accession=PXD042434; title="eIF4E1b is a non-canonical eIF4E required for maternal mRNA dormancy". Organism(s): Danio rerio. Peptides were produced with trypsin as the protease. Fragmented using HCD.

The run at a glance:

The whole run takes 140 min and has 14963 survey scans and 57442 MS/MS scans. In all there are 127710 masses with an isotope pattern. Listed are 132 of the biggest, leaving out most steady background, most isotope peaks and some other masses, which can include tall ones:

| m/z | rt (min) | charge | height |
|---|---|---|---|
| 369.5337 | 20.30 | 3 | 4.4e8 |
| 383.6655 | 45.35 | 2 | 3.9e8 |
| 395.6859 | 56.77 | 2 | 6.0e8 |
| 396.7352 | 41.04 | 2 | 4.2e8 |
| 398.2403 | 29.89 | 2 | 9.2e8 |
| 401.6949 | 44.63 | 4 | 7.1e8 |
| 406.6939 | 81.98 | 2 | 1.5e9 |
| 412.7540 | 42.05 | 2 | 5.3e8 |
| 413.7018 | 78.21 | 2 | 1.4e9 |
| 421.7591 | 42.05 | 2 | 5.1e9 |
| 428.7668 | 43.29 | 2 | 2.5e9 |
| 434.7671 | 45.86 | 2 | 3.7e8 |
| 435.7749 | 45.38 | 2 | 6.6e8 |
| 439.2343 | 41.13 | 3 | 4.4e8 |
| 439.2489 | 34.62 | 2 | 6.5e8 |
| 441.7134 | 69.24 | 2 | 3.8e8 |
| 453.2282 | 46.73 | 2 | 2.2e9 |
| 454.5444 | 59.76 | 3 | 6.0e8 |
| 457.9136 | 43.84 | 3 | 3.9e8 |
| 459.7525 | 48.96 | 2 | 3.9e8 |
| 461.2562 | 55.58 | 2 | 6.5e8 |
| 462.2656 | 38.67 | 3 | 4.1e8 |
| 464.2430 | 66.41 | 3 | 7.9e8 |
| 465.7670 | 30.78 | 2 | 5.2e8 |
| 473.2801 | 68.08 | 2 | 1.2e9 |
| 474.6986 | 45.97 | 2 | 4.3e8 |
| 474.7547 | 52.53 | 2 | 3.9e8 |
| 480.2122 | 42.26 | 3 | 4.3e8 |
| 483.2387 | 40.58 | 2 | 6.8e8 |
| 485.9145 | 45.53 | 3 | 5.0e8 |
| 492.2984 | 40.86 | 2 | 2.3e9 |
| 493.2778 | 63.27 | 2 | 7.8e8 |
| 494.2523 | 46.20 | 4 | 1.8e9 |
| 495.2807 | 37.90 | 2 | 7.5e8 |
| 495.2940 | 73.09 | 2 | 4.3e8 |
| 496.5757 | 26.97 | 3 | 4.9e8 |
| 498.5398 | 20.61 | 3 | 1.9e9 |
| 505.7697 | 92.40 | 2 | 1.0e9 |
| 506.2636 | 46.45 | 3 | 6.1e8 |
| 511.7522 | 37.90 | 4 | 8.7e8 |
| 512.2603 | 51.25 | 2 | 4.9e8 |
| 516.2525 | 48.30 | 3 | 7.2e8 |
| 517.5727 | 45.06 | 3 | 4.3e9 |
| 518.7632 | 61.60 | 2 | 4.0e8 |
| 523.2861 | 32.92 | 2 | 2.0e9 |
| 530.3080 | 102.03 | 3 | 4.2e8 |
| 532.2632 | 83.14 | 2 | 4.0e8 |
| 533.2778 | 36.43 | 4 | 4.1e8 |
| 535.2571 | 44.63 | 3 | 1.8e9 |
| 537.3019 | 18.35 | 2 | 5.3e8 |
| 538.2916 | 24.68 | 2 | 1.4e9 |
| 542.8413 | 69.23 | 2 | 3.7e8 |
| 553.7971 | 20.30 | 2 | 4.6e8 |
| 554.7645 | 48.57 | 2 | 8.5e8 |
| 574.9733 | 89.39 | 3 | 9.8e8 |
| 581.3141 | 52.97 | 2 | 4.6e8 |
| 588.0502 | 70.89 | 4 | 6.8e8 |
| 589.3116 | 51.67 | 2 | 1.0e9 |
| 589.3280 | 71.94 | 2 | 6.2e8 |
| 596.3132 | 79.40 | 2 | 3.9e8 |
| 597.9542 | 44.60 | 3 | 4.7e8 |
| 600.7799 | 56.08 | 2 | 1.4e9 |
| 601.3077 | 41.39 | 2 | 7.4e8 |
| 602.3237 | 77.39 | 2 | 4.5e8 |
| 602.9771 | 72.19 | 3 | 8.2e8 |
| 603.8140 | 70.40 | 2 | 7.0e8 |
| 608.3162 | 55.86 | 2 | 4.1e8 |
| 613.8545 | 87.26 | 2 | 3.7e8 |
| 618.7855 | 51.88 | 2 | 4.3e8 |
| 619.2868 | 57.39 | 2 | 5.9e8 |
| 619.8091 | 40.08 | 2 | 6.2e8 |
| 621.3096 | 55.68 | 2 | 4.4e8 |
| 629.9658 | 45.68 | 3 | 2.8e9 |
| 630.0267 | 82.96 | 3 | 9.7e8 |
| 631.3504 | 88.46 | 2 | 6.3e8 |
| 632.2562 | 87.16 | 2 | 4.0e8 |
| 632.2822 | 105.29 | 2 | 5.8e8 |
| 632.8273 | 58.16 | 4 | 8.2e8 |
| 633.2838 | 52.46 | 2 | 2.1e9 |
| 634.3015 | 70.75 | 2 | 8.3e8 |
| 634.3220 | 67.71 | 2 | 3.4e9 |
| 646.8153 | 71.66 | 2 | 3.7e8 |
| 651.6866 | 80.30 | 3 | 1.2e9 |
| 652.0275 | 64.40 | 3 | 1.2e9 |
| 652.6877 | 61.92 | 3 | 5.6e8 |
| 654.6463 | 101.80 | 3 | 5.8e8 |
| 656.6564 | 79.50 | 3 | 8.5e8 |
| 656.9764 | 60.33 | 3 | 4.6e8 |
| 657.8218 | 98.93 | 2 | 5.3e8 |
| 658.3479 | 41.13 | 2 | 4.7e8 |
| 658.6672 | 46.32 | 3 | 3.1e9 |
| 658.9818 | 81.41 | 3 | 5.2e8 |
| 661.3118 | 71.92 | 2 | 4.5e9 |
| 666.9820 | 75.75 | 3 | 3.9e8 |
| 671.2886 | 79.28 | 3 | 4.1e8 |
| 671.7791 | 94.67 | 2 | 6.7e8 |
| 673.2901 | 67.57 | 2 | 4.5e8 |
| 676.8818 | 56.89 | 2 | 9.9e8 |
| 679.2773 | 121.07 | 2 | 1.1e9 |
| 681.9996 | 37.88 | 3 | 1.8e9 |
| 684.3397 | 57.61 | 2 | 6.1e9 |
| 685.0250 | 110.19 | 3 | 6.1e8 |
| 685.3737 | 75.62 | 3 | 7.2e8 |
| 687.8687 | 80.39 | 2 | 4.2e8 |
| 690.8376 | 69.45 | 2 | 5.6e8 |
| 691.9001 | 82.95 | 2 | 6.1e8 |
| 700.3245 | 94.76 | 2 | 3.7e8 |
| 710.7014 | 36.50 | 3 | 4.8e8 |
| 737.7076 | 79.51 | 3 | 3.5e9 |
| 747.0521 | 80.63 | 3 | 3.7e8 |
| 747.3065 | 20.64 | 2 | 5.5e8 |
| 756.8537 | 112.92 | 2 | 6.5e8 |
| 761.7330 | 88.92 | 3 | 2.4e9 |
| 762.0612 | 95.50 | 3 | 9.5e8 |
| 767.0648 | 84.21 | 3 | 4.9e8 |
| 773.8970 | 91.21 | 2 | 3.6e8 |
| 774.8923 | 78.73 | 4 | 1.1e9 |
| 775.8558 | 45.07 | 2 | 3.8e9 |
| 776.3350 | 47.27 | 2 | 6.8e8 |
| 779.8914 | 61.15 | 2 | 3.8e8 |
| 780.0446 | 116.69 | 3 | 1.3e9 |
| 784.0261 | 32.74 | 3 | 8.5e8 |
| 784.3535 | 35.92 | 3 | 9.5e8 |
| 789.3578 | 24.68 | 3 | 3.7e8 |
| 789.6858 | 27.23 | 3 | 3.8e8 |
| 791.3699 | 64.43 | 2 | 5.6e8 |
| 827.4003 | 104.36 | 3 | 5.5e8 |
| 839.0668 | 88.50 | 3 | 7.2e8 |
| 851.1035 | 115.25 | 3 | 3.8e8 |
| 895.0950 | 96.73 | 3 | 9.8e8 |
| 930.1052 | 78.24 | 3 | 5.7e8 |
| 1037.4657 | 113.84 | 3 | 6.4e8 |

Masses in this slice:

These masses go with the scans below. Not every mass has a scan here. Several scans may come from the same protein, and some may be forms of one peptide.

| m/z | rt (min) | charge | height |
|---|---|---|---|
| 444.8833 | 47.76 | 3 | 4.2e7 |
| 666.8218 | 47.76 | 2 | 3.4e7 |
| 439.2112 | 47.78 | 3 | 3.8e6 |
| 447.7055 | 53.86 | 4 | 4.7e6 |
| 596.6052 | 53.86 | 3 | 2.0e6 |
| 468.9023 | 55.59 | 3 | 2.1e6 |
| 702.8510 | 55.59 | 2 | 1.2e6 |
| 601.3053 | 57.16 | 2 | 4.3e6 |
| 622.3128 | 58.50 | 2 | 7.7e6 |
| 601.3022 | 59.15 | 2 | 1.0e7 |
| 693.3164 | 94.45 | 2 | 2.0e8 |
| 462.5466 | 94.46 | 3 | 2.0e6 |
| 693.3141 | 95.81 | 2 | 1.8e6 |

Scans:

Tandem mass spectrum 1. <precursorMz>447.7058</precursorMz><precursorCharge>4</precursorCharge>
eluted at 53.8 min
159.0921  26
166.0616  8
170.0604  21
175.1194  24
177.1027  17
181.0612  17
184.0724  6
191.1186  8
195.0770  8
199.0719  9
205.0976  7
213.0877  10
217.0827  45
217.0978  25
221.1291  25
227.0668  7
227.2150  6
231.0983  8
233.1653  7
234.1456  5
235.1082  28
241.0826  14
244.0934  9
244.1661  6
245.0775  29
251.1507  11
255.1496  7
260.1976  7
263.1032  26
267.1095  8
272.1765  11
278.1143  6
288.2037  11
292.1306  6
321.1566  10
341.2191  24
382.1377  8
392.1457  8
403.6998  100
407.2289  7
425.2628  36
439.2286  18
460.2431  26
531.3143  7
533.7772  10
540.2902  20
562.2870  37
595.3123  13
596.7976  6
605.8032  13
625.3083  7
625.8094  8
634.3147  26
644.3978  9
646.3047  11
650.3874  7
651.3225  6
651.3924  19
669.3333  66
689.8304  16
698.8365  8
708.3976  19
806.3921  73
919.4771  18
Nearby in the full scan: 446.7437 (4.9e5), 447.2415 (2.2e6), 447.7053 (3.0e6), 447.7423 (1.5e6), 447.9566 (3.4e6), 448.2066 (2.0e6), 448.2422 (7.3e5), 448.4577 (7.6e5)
ID: FDEEGSGFIHEDHLR
Probability correct: 99%
Source protein: a variant or close relative of Uncharacterized protein isoform X1 (myl9a, A0AC58IJP4)
Peak assignments:
- y1, 175.1194
- internal GF-CO, 177.1027
- internal GF, 205.0976
- internal DE-CO, 217.0827
- internal DE-H2O, 227.0668
- a2, 235.1082
- internal DE, 245.0775
- internal IH, 251.1507
- b2, 263.1032
- internal HE, 267.1095
- y2, 288.2037
- internal SGF, 292.1306
- internal HED, 382.1377
- b3, 392.1457
- y6^2+, 403.6998
- y3, 425.2628
- y7^2+, 460.2431
- y8^2+, 533.7772
- y4, 540.2902
- y9^2+, 562.2870
- y10-H2O^2+, 596.7976
- y10^2+, 605.8032
- y11-H2O^2+, 625.3083
- y11-H2O^2+ 13C, 625.8094
- y11^2+, 634.3147
- y5-H2O, 651.3225
- y5, 669.3333
- y12-H2O^2+, 689.8304
- y12^2+, 698.8365
- y6, 806.3921
- y7, 919.4771

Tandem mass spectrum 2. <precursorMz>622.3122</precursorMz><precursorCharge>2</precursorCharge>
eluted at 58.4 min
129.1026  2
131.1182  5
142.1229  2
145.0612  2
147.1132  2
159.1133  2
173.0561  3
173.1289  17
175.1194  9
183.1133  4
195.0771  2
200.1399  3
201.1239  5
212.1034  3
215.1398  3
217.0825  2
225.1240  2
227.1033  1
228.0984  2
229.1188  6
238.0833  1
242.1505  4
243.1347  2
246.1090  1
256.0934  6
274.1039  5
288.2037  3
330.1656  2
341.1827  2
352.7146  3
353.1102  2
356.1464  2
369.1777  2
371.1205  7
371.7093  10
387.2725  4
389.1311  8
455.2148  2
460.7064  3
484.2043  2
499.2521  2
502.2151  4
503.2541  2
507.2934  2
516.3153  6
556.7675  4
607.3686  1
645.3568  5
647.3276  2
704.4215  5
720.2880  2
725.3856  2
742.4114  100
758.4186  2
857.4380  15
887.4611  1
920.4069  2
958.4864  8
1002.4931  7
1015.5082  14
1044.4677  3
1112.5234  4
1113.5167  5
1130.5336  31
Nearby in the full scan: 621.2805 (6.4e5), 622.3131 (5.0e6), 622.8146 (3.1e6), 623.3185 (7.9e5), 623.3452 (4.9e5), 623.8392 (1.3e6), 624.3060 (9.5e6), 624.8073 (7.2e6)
ID: LN(deam)GTDPEEVIR
Probability correct: 99%
Source protein: a variant or close relative of Uncharacterized protein isoform X1 (myl9a, A0AC58IJP4)
Peak assignments:
- internal N(deam)G-CO, 145.0612
- internal N(deam)G, 173.0561
- y1, 175.1194
- a2, 201.1239
- internal TD, 217.0825
- internal PE, 227.1033
- b2, 229.1188
- internal N(deam)GT-H2O, 256.0934
- internal N(deam)GT, 274.1039
- y2, 288.2037
- internal PEE, 356.1464
- b4-H2O, 369.1777
- y6^2+, 371.7093
- y3, 387.2725
- internal N(deam)GTD, 389.1311
- internal PEEV, 455.2148
- b5-H2O, 484.2043
- y9-H2O^2+, 499.2521
- b5, 502.2151
- y4, 516.3153
- y10-H2O^2+, 556.7675
- y5, 645.3568
- y6-NH3, 725.3856
- y6, 742.4114
- y7, 857.4380
- y8, 958.4864
- y9, 1015.5082
- y10-H2O, 1112.5234
- y10-NH3, 1113.5167
- y10, 1130.5336

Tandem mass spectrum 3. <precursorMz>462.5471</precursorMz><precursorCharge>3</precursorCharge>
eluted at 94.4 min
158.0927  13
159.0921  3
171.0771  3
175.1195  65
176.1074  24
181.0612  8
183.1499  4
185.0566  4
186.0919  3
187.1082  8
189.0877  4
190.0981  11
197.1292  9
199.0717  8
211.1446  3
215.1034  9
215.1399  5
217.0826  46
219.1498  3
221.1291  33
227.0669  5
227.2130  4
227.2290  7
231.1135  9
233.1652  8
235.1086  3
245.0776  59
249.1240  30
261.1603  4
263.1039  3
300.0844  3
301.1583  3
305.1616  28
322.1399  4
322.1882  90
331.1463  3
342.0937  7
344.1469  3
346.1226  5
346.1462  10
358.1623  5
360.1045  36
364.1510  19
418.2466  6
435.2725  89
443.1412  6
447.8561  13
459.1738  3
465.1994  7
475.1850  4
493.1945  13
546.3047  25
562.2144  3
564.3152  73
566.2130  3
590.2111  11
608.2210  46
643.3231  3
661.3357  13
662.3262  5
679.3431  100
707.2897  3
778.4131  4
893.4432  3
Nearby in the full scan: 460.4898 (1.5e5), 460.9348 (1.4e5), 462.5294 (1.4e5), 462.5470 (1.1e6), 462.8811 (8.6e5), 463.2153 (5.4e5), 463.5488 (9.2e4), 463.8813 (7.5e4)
ID: FTDEDVDELFR
Probability correct: 99%
Source protein: a variant or close relative of Uncharacterized protein isoform X1 (myl9a, A0AC58IJP4)
Peak assignments:
- y1-NH3, 158.0927
- y1, 175.1195
- internal DV-CO, 187.1082
- internal TD-CO, 189.0877
- internal TD-H2O, 199.0717
- internal DV, 215.1034
- internal TD, 217.0826
- a2, 221.1291
- internal DE-H2O, 227.0669
- b2-H2O, 231.1135
- internal LF-CO, 233.1652
- internal DE, 245.0776
- b2, 249.1240
- internal LF, 261.1603
- y2-NH3, 305.1616
- y2, 322.1882
- internal DED-H2O, 342.0937
- internal EDV, 344.1469
- internal TDE, 346.1226
- internal DEL, 358.1623
- internal DED, 360.1045
- b3, 364.1510
- y3-NH3, 418.2466
- y3, 435.2725
- internal DEDV, 459.1738
- a4, 465.1994
- b4-H2O, 475.1850
- b4, 493.1945
- y4-H2O, 546.3047
- y4, 564.3152
- b5-H2O, 590.2111
- b5, 608.2210
- y5-H2O, 661.3357
- y5, 679.3431
- b6, 707.2897
- y6, 778.4131
- y7, 893.4432

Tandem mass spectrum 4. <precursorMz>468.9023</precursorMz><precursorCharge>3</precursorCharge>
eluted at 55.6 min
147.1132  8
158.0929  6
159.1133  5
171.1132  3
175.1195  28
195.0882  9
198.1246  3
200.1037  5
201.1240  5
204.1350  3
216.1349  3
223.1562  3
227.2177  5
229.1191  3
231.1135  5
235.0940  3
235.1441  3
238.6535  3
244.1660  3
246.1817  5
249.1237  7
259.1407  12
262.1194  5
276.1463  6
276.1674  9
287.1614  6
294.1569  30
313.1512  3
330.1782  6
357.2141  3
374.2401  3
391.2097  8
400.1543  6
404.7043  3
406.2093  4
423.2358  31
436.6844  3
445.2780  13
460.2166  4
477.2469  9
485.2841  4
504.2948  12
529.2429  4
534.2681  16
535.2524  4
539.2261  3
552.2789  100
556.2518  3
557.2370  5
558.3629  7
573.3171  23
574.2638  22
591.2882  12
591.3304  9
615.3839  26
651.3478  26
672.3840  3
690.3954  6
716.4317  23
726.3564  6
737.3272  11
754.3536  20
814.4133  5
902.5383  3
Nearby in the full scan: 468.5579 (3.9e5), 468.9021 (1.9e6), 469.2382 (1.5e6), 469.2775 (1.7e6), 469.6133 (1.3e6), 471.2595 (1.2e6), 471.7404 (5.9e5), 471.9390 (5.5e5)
ID: KSNFNYVEFTR
Probability correct: 99%
Source protein: a variant or close relative of Uncharacterized protein isoform X1 (myl9a, A0AC58IJP4)
Peak assignments:
- y1-NH3, 158.0929
- y1, 175.1195
- b2-H2O, 198.1246
- internal VE-CO, 201.1240
- b2, 216.1349
- internal VE, 229.1191
- internal FT-H2O, 231.1135
- internal FT, 249.1237
- y2-NH3, 259.1407
- internal NF, 262.1194
- y2, 276.1674
- b3-NH3, 313.1512
- b3, 330.1782
- y3-NH3, 406.2093
- y3, 423.2358
- b4-NH3, 460.2166
- b4, 477.2469
- y4-H2O, 534.2681
- y4-NH3, 535.2524
- internal NFNY, 539.2261
- y4, 552.2789
- b5-NH3, 574.2638
- b5, 591.2882
- y5, 651.3478
- a6, 726.3564
- b6-NH3, 737.3272
- b6, 754.3536
- y6, 814.4133

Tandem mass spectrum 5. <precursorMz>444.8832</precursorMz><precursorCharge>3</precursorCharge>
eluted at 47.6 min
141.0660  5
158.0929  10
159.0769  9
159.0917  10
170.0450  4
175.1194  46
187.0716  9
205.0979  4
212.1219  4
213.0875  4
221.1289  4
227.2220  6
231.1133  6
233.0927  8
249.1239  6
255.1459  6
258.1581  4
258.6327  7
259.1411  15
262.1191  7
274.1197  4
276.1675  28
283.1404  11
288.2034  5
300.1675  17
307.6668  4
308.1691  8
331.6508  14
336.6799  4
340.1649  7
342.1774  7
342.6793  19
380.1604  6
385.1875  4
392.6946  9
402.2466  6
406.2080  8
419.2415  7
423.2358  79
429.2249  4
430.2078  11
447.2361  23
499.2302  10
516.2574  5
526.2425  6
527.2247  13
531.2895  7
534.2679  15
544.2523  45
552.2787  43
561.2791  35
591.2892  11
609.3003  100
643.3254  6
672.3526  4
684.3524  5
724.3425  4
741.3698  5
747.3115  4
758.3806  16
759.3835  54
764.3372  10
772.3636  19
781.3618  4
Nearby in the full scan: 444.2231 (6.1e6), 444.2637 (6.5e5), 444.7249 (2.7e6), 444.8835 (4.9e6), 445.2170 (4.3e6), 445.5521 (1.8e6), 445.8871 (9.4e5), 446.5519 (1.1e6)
ID: KGNFNYGEFTR
Probability correct: 99%
Source protein: a variant or close relative of Uncharacterized protein isoform X1 (myl9a, A0AC58IJP4)
Peak assignments:
- y1-NH3, 158.0929
- internal GE-CO, 159.0769
- y1, 175.1194
- internal GE, 187.0716
- y3^2+, 212.1219
- internal FT-CO, 221.1289
- internal FT-H2O, 231.1133
- internal FT, 249.1239
- y2-H2O, 258.1581
- y2-NH3, 259.1411
- internal NF, 262.1191
- y2, 276.1675
- b3-NH3, 283.1404
- b3, 300.1675
- y3-NH3, 406.2080
- a4, 419.2415
- y3, 423.2358
- b4-H2O, 429.2249
- b4-NH3, 430.2078
- b4, 447.2361
- y4-H2O, 534.2679
- b5-NH3, 544.2523
- y4, 552.2787
- b5, 561.2791
- y5-H2O, 591.2892
- y5, 609.3003
- b6, 724.3425
- b7-NH3, 764.3372
- y6, 772.3636
- b7, 781.3618

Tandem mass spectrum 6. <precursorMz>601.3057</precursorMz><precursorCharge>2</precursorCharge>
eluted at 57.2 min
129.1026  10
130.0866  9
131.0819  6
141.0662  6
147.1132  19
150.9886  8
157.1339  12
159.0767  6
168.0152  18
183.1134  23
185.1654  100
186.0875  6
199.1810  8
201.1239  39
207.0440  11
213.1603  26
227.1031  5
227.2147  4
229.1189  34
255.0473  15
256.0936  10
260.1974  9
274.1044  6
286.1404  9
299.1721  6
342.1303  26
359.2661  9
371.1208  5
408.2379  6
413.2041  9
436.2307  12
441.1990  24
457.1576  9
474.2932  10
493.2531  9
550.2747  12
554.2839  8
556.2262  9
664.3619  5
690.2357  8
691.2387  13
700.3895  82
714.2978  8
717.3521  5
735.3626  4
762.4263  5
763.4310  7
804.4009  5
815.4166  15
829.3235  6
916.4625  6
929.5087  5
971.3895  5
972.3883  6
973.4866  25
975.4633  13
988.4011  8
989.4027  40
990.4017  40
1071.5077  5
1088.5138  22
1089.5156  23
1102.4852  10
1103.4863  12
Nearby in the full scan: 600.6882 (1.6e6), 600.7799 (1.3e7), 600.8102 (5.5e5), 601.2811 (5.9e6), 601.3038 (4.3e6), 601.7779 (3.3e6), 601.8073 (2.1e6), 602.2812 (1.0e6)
ID: LN(deam)GTDPEDVIK
Probability correct: 90%
Source protein: a variant or close relative of Uncharacterized protein isoform X1 (myl9a, A0AC58IJP4)
Peak assignments:
- y1-H2O, 129.1026
- y1-NH3, 130.0866
- y1, 147.1132
- a2, 201.1239
- b2, 229.1189
- internal N(deam)GT-H2O, 256.0936
- y2, 260.1974
- internal N(deam)GT, 274.1044
- b3, 286.1404
- internal DPE, 342.1303
- y3, 359.2661
- internal PEDV, 441.1990
- internal DPED, 457.1576
- y4, 474.2932
- internal PEDVI, 554.2839
- y6, 700.3895
- y7, 815.4166
- y8, 916.4625
- y9, 973.4866
- y10, 1088.5138
- y10 13C, 1089.5156

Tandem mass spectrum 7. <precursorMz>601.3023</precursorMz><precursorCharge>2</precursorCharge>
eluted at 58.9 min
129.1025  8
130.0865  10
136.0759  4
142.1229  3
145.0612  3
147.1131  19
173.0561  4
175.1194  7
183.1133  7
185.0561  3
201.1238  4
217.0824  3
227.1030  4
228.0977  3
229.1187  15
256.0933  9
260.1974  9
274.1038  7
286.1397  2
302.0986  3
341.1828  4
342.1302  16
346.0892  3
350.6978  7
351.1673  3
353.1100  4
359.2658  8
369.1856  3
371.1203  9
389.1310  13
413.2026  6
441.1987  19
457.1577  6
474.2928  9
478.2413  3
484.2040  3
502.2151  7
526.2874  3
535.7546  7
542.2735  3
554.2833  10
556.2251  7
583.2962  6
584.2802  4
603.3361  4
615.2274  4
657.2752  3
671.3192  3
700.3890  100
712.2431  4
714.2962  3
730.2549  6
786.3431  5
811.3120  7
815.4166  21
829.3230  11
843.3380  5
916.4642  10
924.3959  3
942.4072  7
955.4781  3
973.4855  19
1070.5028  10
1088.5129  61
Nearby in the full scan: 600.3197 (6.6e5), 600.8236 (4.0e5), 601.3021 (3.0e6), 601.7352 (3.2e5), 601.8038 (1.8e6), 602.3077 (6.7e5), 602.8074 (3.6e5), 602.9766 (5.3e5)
Same precursor as scan 6, but 2 min later. Recurring here: that scan's y2, y3, y4, y6, y7, y8, y9 and y10.
ID: LN(deam)GTDPEDVIK
Probability correct: 99%
Source protein: a variant or close relative of Uncharacterized protein isoform X1 (myl9a, A0AC58IJP4)
Peak assignments:
- y1-H2O, 129.1025
- y1-NH3, 130.0865
- internal N(deam)G-CO, 145.0612
- y1, 147.1131
- internal N(deam)G, 173.0561
- a2, 201.1238
- internal TD, 217.0824
- internal PE, 227.1030
- b2, 229.1187
- internal N(deam)GT-H2O, 256.0933
- y2, 260.1974
- internal N(deam)GT, 274.1038
- b3, 286.1397
- internal DPE, 342.1302
- y6^2+, 350.6978
- y3, 359.2658
- internal N(deam)GTD, 389.1310
- internal PEDV, 441.1987
- internal DPED, 457.1577
- y4, 474.2928
- y9-H2O^2+, 478.2413
- b5-H2O, 484.2040
- b5, 502.2151
- y10-H2O^2+, 535.7546
- internal PEDVI, 554.2833
- y5, 603.3361
- y6, 700.3890
- y7, 815.4166
- b8, 843.3380
- y8, 916.4642
- b9-H2O, 924.3959
- b9, 942.4072
- y9-H2O, 955.4781
- y9, 973.4855
- y10-H2O, 1070.5028
- y10, 1088.5129

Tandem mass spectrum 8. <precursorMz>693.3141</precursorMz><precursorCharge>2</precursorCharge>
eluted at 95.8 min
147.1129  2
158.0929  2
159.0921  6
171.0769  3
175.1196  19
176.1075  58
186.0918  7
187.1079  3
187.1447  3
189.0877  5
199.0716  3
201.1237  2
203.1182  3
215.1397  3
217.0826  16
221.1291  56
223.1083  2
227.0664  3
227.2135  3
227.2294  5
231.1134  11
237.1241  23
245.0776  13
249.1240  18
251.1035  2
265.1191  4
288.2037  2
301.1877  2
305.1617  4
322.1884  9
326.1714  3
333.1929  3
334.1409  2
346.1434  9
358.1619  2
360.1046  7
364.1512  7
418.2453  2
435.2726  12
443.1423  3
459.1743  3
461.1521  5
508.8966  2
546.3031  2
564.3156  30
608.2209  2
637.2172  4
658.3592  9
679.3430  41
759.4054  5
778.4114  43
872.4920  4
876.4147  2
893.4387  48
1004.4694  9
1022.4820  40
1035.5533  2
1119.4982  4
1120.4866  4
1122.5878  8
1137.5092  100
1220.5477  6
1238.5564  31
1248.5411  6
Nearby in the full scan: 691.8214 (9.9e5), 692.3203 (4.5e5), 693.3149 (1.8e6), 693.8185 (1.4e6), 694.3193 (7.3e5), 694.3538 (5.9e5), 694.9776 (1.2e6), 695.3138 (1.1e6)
The same neutral mass as scan 3, at another charge. Recurring here: scan 3's b5, y1, y2, y3, y4, y5, y6 and y7.
ID: FTDEDVDELFR
Probability correct: 99%
Source protein: a variant or close relative of Uncharacterized protein isoform X1 (myl9a, A0AC58IJP4)
Peak assignments:
- y1-NH3, 158.0929
- y1, 175.1196
- internal TD-CO, 189.0877
- internal TD-H2O, 199.0716
- internal TD, 217.0826
- a2, 221.1291
- internal DE-H2O, 227.0664
- b2-H2O, 231.1134
- internal DE, 245.0776
- b2, 249.1240
- y2-NH3, 305.1617
- y2, 322.1884
- b3-H2O, 346.1434
- internal DEL, 358.1619
- internal DED, 360.1046
- b3, 364.1512
- y3-NH3, 418.2453
- y3, 435.2726
- internal DEDV, 459.1743
- internal TDED, 461.1521
- y4-H2O, 546.3031
- y4, 564.3156
- b5, 608.2209
- y5, 679.3430
- y6, 778.4114
- y7-NH3, 876.4147
- y7, 893.4387
- y8-H2O, 1004.4694
- y8, 1022.4820
- y9-H2O, 1119.4982
- y9-NH3, 1120.4866
- y9, 1137.5092
- y10-H2O, 1220.5477
- y10, 1238.5564

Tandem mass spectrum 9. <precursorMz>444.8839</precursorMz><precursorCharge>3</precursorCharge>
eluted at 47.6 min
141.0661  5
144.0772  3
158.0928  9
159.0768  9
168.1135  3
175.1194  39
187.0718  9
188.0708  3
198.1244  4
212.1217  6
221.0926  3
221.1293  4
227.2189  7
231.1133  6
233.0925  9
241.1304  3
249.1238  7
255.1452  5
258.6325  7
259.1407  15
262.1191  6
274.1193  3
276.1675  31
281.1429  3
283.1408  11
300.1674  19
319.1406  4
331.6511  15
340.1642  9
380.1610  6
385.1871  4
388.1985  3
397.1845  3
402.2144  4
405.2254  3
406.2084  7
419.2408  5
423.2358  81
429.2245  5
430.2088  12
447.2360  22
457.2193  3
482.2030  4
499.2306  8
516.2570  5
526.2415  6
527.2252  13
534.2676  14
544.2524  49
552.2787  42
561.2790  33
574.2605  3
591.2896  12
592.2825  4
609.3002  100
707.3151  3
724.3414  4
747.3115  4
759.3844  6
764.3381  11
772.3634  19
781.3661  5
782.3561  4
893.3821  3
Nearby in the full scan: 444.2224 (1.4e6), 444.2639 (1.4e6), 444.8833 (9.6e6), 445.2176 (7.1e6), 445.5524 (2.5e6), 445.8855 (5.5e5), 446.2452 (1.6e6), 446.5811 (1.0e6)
Same precursor as scan 5 and at about the same time. Shared peaks include scan 5's b7, y1, y2, y3, y3^2+, y4, y5 and y6.
ID: KGNFNYGEFTR
Probability correct: 99%
Source protein: a variant or close relative of Uncharacterized protein isoform X1 (myl9a, A0AC58IJP4)
Peak assignments:
- y1-NH3, 158.0928
- internal GE-CO, 159.0768
- b2-H2O, 168.1135
- y1, 175.1194
- internal GE, 187.0718
- y3^2+, 212.1217
- internal YG, 221.0926
- internal FT-CO, 221.1293
- internal FT-H2O, 231.1133
- internal FT, 249.1238
- y2-NH3, 259.1407
- internal NF, 262.1191
- y2, 276.1675
- b5^2+, 281.1429
- b3-NH3, 283.1408
- b3, 300.1674
- internal GNF, 319.1406
- y3-H2O, 405.2254
- y3-NH3, 406.2084
- a4, 419.2408
- y3, 423.2358
- b4-H2O, 429.2245
- b4-NH3, 430.2088
- b4, 447.2360
- internal FNYG, 482.2030
- y4-H2O, 534.2676
- b5-NH3, 544.2524
- y4, 552.2787
- b5, 561.2790
- y9^2+, 574.2605
- y5-H2O, 591.2896
- y5, 609.3002
- b6-NH3, 707.3151
- b6, 724.3414
- b7-NH3, 764.3381
- y6, 772.3634
- b7, 781.3661
- b8-NH3, 893.3821

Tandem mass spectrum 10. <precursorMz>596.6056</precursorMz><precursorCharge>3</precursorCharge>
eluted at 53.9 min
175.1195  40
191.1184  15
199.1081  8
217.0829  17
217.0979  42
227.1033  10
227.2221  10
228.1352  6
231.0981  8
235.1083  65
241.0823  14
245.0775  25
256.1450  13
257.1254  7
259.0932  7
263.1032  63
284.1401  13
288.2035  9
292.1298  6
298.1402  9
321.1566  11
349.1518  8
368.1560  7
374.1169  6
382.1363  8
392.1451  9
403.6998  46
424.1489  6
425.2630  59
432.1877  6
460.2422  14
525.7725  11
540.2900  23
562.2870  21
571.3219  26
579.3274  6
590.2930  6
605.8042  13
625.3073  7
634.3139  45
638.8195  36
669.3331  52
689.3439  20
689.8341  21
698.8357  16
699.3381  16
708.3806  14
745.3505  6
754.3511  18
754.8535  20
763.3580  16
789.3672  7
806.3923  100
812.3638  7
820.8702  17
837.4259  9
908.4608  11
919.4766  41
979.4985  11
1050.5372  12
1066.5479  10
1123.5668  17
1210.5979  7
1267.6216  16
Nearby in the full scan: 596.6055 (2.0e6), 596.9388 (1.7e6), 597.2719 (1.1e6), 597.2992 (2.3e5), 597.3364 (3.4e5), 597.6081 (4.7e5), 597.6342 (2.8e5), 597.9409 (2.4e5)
Same neutral mass as scan 1, in a different charge state and at about the same time. Recurring here: scan 1's y6, y6^2+, y7, y7^2+, y9^2+, y10^2+, y11^2+ and y12^2+.
ID: FDEEGSGFIHEDHLR
Probability correct: 99%
Source protein: a variant or close relative of Uncharacterized protein isoform X1 (myl9a, A0AC58IJP4)
Peak assignments:
- y1, 175.1195
- internal DE-CO, 217.0829
- internal EE-CO, 231.0981
- a2, 235.1083
- internal EE-H2O, 241.0823
- internal DE, 245.0775
- internal EE, 259.0932
- b2, 263.1032
- y2, 288.2035
- internal SGF, 292.1298
- internal GSGF, 349.1518
- internal HED, 382.1363
- b3, 392.1451
- y6^2+, 403.6998
- y3, 425.2630
- y7^2+, 460.2422
- y4, 540.2900
- y9^2+, 562.2870
- y10^2+, 605.8042
- y11-H2O^2+, 625.3073
- y11^2+, 634.3139
- y5, 669.3331
- y12-H2O^2+, 689.8341
- y12^2+, 698.8357
- y12^2+ 13C, 699.3381
- y13-H2O^2+, 754.3511
- y13-H2O^2+ 13C, 754.8535
- y13^2+, 763.3580
- y6-NH3, 789.3672
- y6, 806.3923
- y14-NH3^2+, 812.3638
- y14^2+, 820.8702
- y7, 919.4766
- y8, 1066.5479
- y9, 1123.5668
- y10, 1210.5979
- y11, 1267.6216

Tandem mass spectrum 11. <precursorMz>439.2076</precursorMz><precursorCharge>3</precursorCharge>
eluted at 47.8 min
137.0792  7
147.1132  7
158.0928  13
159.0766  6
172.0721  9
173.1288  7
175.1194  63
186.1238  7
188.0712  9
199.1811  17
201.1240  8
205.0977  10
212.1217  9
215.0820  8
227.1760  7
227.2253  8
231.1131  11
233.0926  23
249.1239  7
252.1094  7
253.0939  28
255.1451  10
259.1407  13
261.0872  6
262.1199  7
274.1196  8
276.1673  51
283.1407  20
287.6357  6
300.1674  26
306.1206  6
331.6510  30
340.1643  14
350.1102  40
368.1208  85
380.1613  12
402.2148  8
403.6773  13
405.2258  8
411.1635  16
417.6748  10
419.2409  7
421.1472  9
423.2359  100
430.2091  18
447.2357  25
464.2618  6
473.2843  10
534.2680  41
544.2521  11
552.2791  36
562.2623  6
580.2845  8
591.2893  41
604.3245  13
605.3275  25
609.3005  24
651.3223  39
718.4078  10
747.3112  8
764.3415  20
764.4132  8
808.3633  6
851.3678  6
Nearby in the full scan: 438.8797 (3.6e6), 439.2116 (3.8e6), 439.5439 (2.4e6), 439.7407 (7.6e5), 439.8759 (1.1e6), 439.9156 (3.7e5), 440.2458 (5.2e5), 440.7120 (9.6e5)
Relative to scan 5, the neutral mass is about 17.03 Da lighter. Shared peaks include that scan's b3, b4, y1, y2, y3, y3^2+, y4 and y5. Shifted by that mass: scan 5's b5 to 544.2521, b7 to 764.3415.
ID: KGNFN(-nh3)YGEFTR
Probability correct: 75%
Could also be: something unlisted [25%]
Source protein: a variant or close relative of Uncharacterized protein isoform X1 (myl9a, A0AC58IJP4), if the peptide is right
Peak assignments:
- y1-NH3, 158.0928
- internal GN, 172.0721
- y1, 175.1194
- b2, 186.1238
- y3^2+, 212.1217
- internal FT-H2O, 231.1131
- internal N(-nh3)Y-CO, 233.0926
- internal FT, 249.1239
- y2-NH3, 259.1407
- internal N(-nh3)Y, 261.0872
- internal NF, 262.1199
- y2, 276.1673
- b3-NH3, 283.1407
- b3, 300.1674
- y3-H2O, 405.2258
- a4, 419.2409
- y3, 423.2359
- b4-NH3, 430.2091
- b4, 447.2357
- y4-H2O, 534.2680
- b5, 544.2521
- y4, 552.2791
- y5-H2O, 591.2893
- y5, 609.3005
- b7-NH3, 747.3112
- b7, 764.3415
- y7-H2O, 851.3678

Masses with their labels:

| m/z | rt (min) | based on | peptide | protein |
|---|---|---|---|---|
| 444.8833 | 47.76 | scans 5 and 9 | KGNFNYGEFTR | a variant or close relative of myl9a |
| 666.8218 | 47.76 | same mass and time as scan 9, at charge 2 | KGNFNYGEFTR | a variant or close relative of myl9a |
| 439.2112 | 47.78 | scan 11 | KGNFN(-nh3)YGEFTR (uncertain) | a variant or close relative of myl9a, if the peptide is right |
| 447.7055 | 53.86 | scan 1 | FDEEGSGFIHEDHLR | a variant or close relative of myl9a |
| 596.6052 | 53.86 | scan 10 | FDEEGSGFIHEDHLR | a variant or close relative of myl9a |
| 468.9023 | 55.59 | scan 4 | KSNFNYVEFTR | a variant or close relative of myl9a |
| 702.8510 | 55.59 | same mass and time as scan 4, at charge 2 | KSNFNYVEFTR | a variant or close relative of myl9a |
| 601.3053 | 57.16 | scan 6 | LN(deam)GTDPEDVIK | a variant or close relative of myl9a |
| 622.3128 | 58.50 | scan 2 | LN(deam)GTDPEEVIR | a variant or close relative of myl9a |
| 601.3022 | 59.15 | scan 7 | LN(deam)GTDPEDVIK | a variant or close relative of myl9a |
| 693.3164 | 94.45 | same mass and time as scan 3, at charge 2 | FTDEDVDELFR | a variant or close relative of myl9a |
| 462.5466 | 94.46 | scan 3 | FTDEDVDELFR | a variant or close relative of myl9a |
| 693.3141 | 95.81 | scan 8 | FTDEDVDELFR | a variant or close relative of myl9a |

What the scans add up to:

- Scans 1, 2, 3, 4, 5, 6, 7, 8, 9 and 10: 6 peptides of Uncharacterized protein isoform X1 (myl9a, A0AC58IJP4) or of its close relatives. Scan 11 may belong here too.